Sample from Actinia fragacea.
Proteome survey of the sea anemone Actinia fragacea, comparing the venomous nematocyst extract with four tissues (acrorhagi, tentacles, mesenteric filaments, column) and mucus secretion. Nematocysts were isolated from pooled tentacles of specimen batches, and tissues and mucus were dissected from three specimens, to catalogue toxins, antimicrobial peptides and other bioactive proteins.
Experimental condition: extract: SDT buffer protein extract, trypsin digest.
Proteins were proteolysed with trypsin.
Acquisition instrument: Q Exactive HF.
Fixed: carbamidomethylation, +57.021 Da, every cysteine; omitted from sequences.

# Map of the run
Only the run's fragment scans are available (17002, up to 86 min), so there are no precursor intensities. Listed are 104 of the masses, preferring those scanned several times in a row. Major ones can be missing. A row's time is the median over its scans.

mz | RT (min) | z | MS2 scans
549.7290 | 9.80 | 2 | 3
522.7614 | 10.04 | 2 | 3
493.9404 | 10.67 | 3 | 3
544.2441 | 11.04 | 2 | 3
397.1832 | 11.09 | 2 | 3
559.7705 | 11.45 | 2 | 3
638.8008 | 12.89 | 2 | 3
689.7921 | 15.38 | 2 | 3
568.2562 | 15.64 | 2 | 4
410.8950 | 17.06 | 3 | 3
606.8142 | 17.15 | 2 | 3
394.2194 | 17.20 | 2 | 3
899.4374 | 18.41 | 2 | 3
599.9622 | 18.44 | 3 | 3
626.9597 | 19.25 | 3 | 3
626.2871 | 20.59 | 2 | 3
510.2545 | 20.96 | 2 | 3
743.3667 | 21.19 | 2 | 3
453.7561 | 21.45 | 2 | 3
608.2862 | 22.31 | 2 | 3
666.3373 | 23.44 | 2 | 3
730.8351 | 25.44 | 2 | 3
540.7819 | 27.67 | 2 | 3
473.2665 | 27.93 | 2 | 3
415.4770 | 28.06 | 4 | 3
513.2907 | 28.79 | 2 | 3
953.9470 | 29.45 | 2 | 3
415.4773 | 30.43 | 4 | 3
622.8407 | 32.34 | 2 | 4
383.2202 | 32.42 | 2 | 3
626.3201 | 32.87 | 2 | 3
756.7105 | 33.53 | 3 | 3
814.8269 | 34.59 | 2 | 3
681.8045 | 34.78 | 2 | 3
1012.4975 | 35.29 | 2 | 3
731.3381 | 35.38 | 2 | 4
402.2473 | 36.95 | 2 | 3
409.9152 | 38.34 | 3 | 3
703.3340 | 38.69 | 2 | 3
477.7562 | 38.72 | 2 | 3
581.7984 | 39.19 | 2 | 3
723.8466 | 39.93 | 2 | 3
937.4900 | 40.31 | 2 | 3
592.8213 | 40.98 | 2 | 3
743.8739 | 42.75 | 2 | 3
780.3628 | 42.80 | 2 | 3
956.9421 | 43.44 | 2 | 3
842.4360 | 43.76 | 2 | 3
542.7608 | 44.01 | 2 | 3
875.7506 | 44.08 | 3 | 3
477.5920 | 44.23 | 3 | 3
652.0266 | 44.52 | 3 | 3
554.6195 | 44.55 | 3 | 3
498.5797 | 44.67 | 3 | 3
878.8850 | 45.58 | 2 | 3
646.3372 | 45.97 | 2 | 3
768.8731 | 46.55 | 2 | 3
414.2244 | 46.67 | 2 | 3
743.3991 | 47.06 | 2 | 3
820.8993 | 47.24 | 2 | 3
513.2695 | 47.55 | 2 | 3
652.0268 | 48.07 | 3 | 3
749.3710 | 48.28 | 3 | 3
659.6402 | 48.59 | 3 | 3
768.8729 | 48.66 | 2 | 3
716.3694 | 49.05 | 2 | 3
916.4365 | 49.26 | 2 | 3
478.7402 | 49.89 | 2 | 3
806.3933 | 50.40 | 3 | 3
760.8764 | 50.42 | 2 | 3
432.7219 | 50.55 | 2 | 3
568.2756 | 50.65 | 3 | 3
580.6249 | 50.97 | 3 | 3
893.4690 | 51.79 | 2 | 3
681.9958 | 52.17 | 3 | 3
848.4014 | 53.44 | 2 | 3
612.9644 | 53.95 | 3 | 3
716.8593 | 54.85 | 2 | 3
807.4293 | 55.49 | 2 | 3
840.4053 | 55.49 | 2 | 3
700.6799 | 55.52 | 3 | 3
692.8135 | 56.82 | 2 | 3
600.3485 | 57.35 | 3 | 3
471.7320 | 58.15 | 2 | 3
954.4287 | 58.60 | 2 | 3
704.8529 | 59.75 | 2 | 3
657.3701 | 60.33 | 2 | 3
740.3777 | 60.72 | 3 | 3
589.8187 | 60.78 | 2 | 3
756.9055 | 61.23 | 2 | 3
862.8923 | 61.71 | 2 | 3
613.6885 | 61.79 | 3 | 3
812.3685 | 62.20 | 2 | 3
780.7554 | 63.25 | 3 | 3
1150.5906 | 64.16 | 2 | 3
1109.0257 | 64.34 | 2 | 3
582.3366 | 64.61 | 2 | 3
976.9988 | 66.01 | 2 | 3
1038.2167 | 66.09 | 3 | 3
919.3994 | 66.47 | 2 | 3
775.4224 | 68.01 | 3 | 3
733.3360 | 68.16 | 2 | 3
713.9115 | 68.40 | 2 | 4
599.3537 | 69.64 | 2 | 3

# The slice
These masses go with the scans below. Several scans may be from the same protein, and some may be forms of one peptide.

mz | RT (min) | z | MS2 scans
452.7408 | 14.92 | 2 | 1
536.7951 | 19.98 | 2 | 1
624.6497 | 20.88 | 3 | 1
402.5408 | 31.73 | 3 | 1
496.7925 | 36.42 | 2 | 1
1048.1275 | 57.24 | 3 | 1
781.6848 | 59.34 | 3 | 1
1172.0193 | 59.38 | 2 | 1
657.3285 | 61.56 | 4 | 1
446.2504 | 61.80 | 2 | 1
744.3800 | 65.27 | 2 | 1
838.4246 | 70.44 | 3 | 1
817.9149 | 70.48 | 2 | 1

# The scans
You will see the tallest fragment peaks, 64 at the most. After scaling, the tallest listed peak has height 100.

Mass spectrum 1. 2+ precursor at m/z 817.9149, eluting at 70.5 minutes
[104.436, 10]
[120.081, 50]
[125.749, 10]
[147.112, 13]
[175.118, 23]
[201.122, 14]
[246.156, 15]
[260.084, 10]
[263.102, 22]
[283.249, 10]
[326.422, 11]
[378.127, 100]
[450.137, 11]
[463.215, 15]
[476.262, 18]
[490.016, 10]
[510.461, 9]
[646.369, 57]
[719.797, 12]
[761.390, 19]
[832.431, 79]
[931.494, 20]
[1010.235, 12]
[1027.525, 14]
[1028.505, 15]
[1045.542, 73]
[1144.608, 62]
Putative peptide: FDDIVNVADGIMVAR (firm)
Ions assigned: [(175.12, "y1"), (246.16, "y2"), (476.26, "y4"), (646.37, "y6"), (761.39, "y7"), (832.43, "y8"), (931.49, "y9"), (1045.54, "y10"), (1144.61, "y11"), (263.10, "b2"), (378.13, "b3"), (1027.53, "y10-H2O"), (1028.51, "y10-NH3"), (120.08, "immonium F")]

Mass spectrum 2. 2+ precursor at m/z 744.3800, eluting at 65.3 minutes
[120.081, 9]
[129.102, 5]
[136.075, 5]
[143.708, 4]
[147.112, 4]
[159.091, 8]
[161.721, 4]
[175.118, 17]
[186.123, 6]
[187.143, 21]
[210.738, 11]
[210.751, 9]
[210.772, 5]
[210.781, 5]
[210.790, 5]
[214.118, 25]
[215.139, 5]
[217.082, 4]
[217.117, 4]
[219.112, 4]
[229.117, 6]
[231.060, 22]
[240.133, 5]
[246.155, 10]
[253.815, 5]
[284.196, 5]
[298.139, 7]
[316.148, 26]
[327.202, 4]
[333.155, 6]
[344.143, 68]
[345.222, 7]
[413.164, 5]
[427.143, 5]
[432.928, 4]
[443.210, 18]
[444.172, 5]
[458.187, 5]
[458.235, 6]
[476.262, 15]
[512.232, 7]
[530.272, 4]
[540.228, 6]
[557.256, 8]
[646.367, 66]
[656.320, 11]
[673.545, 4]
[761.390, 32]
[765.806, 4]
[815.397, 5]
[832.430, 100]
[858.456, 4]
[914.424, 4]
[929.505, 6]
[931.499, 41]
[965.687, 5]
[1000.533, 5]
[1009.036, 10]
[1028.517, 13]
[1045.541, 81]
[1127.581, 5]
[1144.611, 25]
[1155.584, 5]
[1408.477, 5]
Compared with scan 1, the neutral mass is about 147.07 Da lighter. Recurring here: that scan's y2, y4, y6, y7, y8, y9, y10 and y11. Shifted by that mass: that scan's b3 to 231.06 (b2 here).
Putative peptide: DDIVNVADGIMVAR (firm)
Ions assigned: [(175.12, "y1"), (246.16, "y2"), (345.22, "y3"), (476.26, "y4"), (646.37, "y6"), (761.39, "y7"), (832.43, "y8"), (931.50, "y9"), (1045.54, "y10"), (1144.61, "y11"), (231.06, "b2"), (344.14, "b3"), (443.21, "b4"), (557.26, "b5"), (656.32, "b6"), (815.40, "y8-NH3"), (1028.52, "y10-NH3"), (1127.58, "y11-NH3"), (540.23, "b5-NH3"), (316.15, "a3"), (186.12, "int VN-CO"), (214.12, "int VN"), (229.12, "int DI"), (327.20, "int IVN")]

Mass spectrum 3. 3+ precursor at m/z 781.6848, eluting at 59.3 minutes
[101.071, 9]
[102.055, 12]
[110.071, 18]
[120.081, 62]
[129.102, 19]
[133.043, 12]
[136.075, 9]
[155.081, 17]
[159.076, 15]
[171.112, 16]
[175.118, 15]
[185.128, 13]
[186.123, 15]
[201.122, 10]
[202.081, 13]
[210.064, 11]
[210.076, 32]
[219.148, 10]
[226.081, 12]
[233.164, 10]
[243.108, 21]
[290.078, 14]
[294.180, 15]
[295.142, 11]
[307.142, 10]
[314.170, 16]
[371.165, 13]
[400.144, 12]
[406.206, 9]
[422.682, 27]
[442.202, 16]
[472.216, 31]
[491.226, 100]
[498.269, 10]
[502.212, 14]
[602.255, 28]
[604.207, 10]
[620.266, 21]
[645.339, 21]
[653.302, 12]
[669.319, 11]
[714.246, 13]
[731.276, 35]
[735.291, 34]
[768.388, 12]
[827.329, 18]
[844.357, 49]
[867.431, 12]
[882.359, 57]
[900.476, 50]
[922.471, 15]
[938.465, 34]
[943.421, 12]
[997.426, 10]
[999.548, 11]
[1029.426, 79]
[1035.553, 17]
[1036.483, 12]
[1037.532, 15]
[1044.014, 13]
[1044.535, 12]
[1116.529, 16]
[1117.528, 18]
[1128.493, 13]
Putative peptide: NQQACEIVASNVFFDEPSCK (firm)
Ions assigned: [(307.14, "y2"), (491.23, "y4"), (620.27, "y5"), (735.29, "y6"), (882.36, "y7"), (1029.43, "y8"), (1128.49, "y9"), (243.11, "b2"), (371.17, "b3"), (442.20, "b4"), (731.28, "b6"), (844.36, "b7"), (943.42, "b8"), (129.10, "y1-H2O"), (602.26, "y5-H2O"), (226.08, "b2-NH3"), (714.25, "b6-NH3"), (827.33, "b7-NH3"), (997.43, "b9-NH3"), (159.08, "int AS"), (171.11, "int VA"), (202.08, "int SN"), (290.08, "int CE"), (295.14, "int FF"), (101.07, "immonium Q"), (102.06, "immonium E"), (120.08, "immonium F"), (133.04, "immonium C(cam)")]

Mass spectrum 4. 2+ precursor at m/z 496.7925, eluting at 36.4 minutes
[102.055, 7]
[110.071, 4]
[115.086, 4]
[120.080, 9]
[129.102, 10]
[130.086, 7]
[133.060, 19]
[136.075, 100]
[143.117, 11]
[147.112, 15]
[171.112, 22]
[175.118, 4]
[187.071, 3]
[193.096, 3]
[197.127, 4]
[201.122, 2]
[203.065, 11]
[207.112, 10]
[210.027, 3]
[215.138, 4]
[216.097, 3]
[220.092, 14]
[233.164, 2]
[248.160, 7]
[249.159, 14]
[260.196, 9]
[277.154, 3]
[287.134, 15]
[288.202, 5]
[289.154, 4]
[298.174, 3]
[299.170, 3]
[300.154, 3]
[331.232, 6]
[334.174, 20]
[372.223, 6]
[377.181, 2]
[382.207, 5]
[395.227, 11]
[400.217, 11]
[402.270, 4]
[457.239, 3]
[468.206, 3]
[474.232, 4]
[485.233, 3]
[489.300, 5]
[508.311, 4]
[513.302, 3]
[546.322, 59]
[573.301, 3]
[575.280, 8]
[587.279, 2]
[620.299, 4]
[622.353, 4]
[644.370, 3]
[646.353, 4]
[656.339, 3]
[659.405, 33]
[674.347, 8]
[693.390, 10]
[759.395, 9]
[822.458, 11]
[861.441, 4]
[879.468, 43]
Putative peptide: no confident match

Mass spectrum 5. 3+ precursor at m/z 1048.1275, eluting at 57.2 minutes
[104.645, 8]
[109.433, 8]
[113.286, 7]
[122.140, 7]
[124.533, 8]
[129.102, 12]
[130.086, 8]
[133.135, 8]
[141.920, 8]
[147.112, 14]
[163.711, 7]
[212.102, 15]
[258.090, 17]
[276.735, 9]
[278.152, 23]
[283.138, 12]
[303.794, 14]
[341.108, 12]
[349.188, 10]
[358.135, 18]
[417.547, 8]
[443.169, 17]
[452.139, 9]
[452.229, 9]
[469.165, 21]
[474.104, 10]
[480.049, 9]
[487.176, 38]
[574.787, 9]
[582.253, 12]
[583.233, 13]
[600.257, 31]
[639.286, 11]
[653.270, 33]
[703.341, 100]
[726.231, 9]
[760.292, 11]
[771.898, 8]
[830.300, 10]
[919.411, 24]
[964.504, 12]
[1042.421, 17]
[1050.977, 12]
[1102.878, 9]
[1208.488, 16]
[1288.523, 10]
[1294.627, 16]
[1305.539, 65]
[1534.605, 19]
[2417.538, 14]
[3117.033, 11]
Putative peptide: EDNQICPNAPVGLTVDNPCETDPEQAMK (good)
Ions assigned: [(147.11, "y1"), (278.15, "y2"), (349.19, "y3"), (703.34, "y6"), (919.41, "y8"), (1208.49, "y10"), (1305.54, "y11"), (653.27, "y11²⁺"), (1534.61, "y13"), (1050.98, "y19²⁺"), (487.18, "b4"), (600.26, "b5"), (760.29, "b6"), (1042.42, "b9"), (129.10, "y1-H2O"), (130.09, "y1-NH3"), (1288.52, "y11-NH3"), (341.11, "b3-H2O"), (469.17, "b4-H2O"), (582.25, "b5-H2O"), (583.23, "b5-NH3"), (212.10, "int PN"), (258.09, "int CP"), (283.14, "int PNA"), (358.14, "int DNQ"), (443.17, "int CPNA")]

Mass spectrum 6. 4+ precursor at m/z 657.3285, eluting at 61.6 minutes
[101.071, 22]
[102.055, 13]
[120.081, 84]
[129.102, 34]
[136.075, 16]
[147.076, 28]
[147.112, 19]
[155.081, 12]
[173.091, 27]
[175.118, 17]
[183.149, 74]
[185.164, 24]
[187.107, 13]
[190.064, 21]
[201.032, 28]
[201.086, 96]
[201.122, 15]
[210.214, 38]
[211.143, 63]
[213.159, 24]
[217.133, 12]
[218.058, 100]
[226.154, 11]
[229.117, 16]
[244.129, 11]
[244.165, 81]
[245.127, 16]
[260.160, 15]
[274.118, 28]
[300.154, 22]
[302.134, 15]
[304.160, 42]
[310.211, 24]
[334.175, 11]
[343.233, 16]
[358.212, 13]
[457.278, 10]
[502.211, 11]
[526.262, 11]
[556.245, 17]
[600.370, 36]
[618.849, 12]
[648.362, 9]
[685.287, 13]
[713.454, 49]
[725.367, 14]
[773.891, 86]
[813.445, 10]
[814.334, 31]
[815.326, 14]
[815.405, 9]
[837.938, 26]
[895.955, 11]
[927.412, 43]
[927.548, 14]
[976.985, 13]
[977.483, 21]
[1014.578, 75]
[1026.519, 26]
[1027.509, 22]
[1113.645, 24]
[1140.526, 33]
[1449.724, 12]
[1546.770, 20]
Putative peptide: GCFPIVYDKPPLVNVLEEHDER (firm)
Ions assigned: [(175.12, "y1"), (304.16, "y2"), (556.25, "y4"), (685.29, "y5"), (814.33, "y6"), (927.41, "y7"), (1140.53, "y9"), (1449.72, "y12"), (725.37, "y12²⁺"), (1546.77, "y13"), (773.89, "y13²⁺"), (837.94, "y14²⁺"), (976.99, "y16²⁺"), (1026.52, "y17²⁺"), (218.06, "b2"), (1027.51, "b18-NH3²⁺"), (190.06, "a2"), (310.21, "int PIV"), (358.21, "int FPI"), (457.28, "int FPIV"), (102.06, "immonium E"), (120.08, "immonium F"), (136.08, "immonium Y"), (977.48, "y16²⁺ iso1")]

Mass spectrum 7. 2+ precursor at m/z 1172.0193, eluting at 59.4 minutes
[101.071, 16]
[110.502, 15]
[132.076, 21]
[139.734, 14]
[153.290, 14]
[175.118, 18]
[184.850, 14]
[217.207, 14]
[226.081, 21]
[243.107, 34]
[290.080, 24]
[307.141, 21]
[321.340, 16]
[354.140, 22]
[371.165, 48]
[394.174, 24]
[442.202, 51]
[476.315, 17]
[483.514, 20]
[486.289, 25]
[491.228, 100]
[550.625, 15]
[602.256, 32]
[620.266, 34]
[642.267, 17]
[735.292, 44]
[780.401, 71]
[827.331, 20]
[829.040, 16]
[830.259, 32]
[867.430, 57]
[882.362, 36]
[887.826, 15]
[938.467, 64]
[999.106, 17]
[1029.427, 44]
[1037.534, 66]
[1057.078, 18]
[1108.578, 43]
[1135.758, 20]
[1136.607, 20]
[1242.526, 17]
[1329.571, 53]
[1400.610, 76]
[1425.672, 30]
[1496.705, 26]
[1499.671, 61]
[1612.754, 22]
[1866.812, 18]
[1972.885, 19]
Same neutral mass as scan 3, at another charge and at about the same time. Recurring here: scan 3's b3, b4, y2, y4, y5, y6, y7 and y8.
Putative peptide: NQQACEIVASNVFFDEPSCK (firm)
Ions assigned: [(307.14, "y2"), (394.17, "y3"), (491.23, "y4"), (620.27, "y5"), (735.29, "y6"), (882.36, "y7"), (1029.43, "y8"), (1242.53, "y10"), (1329.57, "y11"), (1400.61, "y12"), (1499.67, "y13"), (1612.75, "y14"), (1972.89, "y17"), (243.11, "b2"), (371.17, "b3"), (442.20, "b4"), (602.26, "y5-H2O"), (226.08, "b2-NH3"), (354.14, "b3-NH3"), (827.33, "b7-NH3"), (290.08, "int CE"), (101.07, "immonium Q")]

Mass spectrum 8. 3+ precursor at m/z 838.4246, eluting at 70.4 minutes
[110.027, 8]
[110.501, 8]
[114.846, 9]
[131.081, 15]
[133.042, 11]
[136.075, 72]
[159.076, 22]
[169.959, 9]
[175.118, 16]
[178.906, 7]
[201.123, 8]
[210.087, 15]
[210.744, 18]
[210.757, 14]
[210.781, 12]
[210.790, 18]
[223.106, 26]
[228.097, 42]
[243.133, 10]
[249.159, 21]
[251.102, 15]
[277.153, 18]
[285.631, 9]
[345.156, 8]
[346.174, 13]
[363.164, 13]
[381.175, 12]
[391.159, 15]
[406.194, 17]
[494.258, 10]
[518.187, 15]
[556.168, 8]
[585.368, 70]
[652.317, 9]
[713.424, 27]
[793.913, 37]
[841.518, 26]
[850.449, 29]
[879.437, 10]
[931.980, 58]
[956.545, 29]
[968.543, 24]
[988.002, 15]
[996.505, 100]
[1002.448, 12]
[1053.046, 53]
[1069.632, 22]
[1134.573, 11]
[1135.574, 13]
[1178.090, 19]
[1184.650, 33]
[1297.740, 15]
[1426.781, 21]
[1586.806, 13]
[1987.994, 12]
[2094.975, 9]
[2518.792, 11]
Putative peptide: ASSYLEYLCELDIDKQPVTIR (firm)
Ions assigned: [(175.12, "y1"), (585.37, "y5"), (713.42, "y6"), (841.52, "y7"), (956.55, "y8"), (1069.63, "y9"), (1184.65, "y10"), (1297.74, "y11"), (1426.78, "y12"), (1586.81, "y13"), (793.91, "y13²⁺"), (850.45, "y14²⁺"), (931.98, "y15²⁺"), (996.51, "y16²⁺"), (1053.05, "y17²⁺"), (1134.57, "y18²⁺"), (1178.09, "y19²⁺"), (159.08, "b2"), (228.10, "b3-H2O"), (391.16, "b4-H2O"), (131.08, "a2"), (201.12, "int VT"), (223.11, "int SY-CO"), (243.13, "int LE"), (249.16, "int YL-CO"), (251.10, "int SY"), (277.15, "int YL"), (406.19, "int YLE"), (518.19, "int CELD"), (133.04, "immonium C(cam)"), (136.08, "immonium Y")]

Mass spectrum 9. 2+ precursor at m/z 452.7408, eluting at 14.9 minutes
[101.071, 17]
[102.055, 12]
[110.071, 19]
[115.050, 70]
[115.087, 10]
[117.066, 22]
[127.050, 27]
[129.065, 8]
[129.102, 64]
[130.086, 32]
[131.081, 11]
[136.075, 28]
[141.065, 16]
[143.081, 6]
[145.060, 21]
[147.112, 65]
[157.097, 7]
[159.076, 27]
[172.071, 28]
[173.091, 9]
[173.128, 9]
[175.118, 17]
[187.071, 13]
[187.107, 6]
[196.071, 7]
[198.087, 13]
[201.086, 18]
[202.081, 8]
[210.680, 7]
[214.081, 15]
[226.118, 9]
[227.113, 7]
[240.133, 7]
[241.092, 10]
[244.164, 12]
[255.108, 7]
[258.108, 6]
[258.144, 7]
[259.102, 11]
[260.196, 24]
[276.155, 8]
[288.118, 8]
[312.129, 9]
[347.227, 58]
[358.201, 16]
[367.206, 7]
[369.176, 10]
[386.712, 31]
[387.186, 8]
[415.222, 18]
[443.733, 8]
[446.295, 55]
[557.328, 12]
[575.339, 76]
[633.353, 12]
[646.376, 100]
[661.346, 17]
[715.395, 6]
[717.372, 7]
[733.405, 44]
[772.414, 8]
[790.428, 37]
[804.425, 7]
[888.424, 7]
Putative peptide: GGGSAEVSLK (firm)
Ions assigned: [(147.11, "y1"), (260.20, "y2"), (347.23, "y3"), (446.30, "y4"), (575.34, "y5"), (646.38, "y6"), (733.41, "y7"), (367.21, "y7²⁺"), (790.43, "y8"), (115.05, "b2"), (172.07, "b3"), (259.10, "b4"), (129.10, "y1-H2O"), (130.09, "y1-NH3"), (557.33, "y5-H2O"), (715.40, "y7-H2O"), (358.20, "y7-H2O²⁺"), (772.41, "y8-H2O"), (386.71, "y8-H2O²⁺"), (415.22, "y9-H2O²⁺"), (241.09, "b4-H2O"), (312.13, "b5-H2O"), (443.73, "parent-H2O²⁺"), (117.07, "int GS-CO"), (127.05, "int GS-H2O"), (131.08, "int SA-CO"), (141.07, "int SA-H2O"), (145.06, "int GS"), (159.08, "int SA"), (173.09, "int AE-CO"), (187.11, "int VS"), (201.09, "int AE"), (202.08, "int GGS"), (288.12, "int SAE"), (387.19, "int SAEV"), (102.06, "immonium E")]

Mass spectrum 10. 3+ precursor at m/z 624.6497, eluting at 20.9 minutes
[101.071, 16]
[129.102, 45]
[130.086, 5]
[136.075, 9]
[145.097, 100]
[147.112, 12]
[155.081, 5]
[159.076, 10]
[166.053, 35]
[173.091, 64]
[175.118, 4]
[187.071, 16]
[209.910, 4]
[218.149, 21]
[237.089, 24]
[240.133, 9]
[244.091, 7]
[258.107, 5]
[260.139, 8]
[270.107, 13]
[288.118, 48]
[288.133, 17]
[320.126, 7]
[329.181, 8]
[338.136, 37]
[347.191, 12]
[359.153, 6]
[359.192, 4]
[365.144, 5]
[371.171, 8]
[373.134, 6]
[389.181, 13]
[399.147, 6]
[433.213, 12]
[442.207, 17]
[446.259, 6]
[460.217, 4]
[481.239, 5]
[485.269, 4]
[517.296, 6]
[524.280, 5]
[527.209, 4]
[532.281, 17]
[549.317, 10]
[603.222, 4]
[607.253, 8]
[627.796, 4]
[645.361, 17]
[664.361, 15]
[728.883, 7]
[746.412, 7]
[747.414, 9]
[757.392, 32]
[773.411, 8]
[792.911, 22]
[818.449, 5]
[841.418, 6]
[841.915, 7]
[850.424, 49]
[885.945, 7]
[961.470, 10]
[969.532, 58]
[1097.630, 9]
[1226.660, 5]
Putative peptide: TADAGETEKPVQQAVEAK (firm)
Ions assigned: [(147.11, "y1"), (218.15, "y2"), (347.19, "y3"), (446.26, "y4"), (517.30, "y5"), (773.41, "y7"), (969.53, "y9"), (485.27, "y9²⁺"), (1097.63, "y10"), (549.32, "y10²⁺"), (1226.66, "y11"), (664.36, "y12²⁺"), (728.88, "y13²⁺"), (757.39, "y14²⁺"), (792.91, "y15²⁺"), (850.42, "y16²⁺"), (885.95, "y17²⁺"), (173.09, "b2"), (288.12, "b3"), (359.15, "b4"), (129.10, "y1-H2O"), (130.09, "y1-NH3"), (329.18, "y3-H2O"), (841.42, "y16-H2O²⁺"), (841.92, "y16-NH3²⁺"), (155.08, "b2-H2O"), (270.11, "b3-H2O"), (527.21, "b6-H2O"), (145.10, "a2"), (159.08, "int AD-CO"), (187.07, "int AD"), (244.09, "int DAG"), (258.11, "int ADA"), (359.19, "int TEK"), (373.13, "int DAGE"), (524.28, "int PVQQA"), (101.07, "immonium Q")]

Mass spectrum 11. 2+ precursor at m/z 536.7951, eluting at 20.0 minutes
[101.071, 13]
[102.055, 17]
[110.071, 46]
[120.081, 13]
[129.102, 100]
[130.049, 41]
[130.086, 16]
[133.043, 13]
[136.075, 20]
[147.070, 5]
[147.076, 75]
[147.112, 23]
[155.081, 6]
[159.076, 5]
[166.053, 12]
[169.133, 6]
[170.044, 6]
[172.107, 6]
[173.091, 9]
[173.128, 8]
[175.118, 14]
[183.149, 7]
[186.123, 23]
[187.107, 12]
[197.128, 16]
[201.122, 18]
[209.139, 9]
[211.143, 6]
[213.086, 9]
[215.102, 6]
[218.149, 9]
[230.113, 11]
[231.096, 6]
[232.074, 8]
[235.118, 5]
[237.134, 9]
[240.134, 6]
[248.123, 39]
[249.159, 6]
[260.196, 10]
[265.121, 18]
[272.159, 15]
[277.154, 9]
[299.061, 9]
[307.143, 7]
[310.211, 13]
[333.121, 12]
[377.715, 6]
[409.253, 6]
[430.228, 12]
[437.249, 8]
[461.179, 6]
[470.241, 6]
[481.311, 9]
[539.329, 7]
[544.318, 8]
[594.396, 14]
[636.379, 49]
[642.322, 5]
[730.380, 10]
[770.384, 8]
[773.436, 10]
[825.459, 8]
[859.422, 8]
Putative peptide: VGKPVICATQ (firm)
Ions assigned: [(147.08, "y1"), (248.12, "y2"), (481.31, "b5"), (594.40, "b6"), (377.72, "b7²⁺"), (825.46, "b8"), (130.05, "y1-NH3"), (230.11, "y2-H2O"), (231.10, "y2-NH3"), (461.18, "y4-H2O"), (770.38, "y7-H2O"), (129.10, "a2"), (310.21, "int PVI"), (333.12, "int CAT"), (470.24, "int PVIC"), (642.32, "int PVICAT"), (101.07, "immonium Q"), (133.04, "immonium C(cam)")]

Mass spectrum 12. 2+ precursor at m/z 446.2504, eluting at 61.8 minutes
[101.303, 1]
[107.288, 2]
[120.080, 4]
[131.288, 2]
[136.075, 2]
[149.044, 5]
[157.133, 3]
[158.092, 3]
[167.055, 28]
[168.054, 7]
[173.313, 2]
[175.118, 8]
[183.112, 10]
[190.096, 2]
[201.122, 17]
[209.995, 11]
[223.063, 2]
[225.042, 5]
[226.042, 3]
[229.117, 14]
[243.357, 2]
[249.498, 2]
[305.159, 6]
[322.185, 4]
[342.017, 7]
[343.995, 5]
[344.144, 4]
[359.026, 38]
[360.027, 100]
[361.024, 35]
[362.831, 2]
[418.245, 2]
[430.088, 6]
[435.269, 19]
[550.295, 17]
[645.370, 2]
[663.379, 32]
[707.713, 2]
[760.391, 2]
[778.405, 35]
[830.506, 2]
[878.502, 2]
Putative peptide: DLDIIFR (good); alternatively LDDIIFR (speculative)
Two adjacent residues could be the other way round.
Ions assigned, taking the likeliest candidate: [(175.12, "y1"), (322.19, "y2"), (435.27, "y3"), (663.38, "y5"), (229.12, "b2"), (344.14, "b3"), (158.09, "y1-NH3"), (305.16, "y2-NH3"), (418.25, "y3-NH3"), (645.37, "y5-H2O"), (201.12, "a2"), (120.08, "immonium F")]

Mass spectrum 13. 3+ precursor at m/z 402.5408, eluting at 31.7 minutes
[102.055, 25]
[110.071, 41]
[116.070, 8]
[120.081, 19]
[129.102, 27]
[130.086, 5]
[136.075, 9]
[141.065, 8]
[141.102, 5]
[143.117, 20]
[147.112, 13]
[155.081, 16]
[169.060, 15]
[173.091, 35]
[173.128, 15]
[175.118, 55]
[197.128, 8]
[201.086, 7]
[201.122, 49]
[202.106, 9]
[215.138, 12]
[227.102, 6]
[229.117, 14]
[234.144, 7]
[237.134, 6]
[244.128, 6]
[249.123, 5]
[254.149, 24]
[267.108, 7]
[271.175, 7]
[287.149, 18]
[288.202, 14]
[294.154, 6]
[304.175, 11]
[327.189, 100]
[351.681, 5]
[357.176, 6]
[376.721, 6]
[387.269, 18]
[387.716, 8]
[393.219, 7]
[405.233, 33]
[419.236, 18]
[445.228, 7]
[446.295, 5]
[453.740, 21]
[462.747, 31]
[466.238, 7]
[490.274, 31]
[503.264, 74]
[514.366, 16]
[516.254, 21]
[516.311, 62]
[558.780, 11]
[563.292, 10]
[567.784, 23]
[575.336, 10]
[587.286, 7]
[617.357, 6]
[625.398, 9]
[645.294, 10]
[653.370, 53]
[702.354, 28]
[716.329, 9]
Putative peptide: AEFRPDAPFR (firm)
Ions assigned: [(175.12, "y1"), (419.24, "y3"), (490.27, "y4"), (702.35, "y6"), (351.68, "y6²⁺"), (503.26, "y8²⁺"), (567.78, "y9²⁺"), (201.09, "b2"), (716.33, "b6"), (516.25, "b9²⁺"), (304.18, "y2-H2O"), (587.29, "y5-H2O"), (558.78, "y9-H2O²⁺"), (173.09, "a2"), (102.06, "immonium E"), (120.08, "immonium F")]

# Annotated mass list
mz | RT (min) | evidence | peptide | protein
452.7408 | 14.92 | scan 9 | GGGSAEVSLK | Pyruvate kinase (A0A6P8I9C5)
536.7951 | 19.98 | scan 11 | VGKPVICATQ | Pyruvate kinase (A0A6P8I9C5)
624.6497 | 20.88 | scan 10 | TADAGETEKPVQQAVEAK | Cell wall protein IFF6-like (A0A6P8IAK3)
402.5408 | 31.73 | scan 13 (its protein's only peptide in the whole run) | AEFRPDAPFR | (S)-3-amino-2-methylpropionate transaminase (A0A6P8IM98) (rests on one peptide)
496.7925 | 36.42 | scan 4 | unassigned | -
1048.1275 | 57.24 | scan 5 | EDNQICPNAPVGLTVDNPCETDPEQAMK | Cell wall protein IFF6-like (A0A6P8IAK3)
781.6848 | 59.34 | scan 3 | NQQACEIVASNVFFDEPSCK | Cell wall protein IFF6-like (A0A6P8IAK3)
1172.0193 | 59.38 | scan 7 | NQQACEIVASNVFFDEPSCK | Cell wall protein IFF6-like (A0A6P8IAK3)
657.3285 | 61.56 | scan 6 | GCFPIVYDKPPLVNVLEEHDER | Pyruvate kinase (A0A6P8I9C5)
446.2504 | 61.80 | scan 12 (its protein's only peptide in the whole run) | DLDIIFR | Uncharacterized protein LOC116305413 (A0A6P8IVY7) (rests on one peptide)
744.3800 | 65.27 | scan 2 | DDIVNVADGIMVAR | Pyruvate kinase (A0A6P8I9C5)
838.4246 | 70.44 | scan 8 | ASSYLEYLCELDIDKQPVTIR | Pyruvate kinase (A0A6P8I9C5)
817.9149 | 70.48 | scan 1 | FDDIVNVADGIMVAR | Pyruvate kinase (A0A6P8I9C5)

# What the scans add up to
- Scans 1, 2, 6, 8, 9 and 11: 6 peptides of Pyruvate kinase (LOC116300021, A0A6P8I9C5, Actinia tenebrosa). These scans cover residues 26-46, 124-133, 278-292, 318-327 and 466-487 of its 553 residues.
- Scans 3, 5, 7 and 10: 3 peptides of Cell wall protein IFF6-like (LOC116299667, A0A6P8IAK3, Actinia tenebrosa). These scans cover residues 420-437, 1152-1179 and 1187-1206 of its 1271 residues.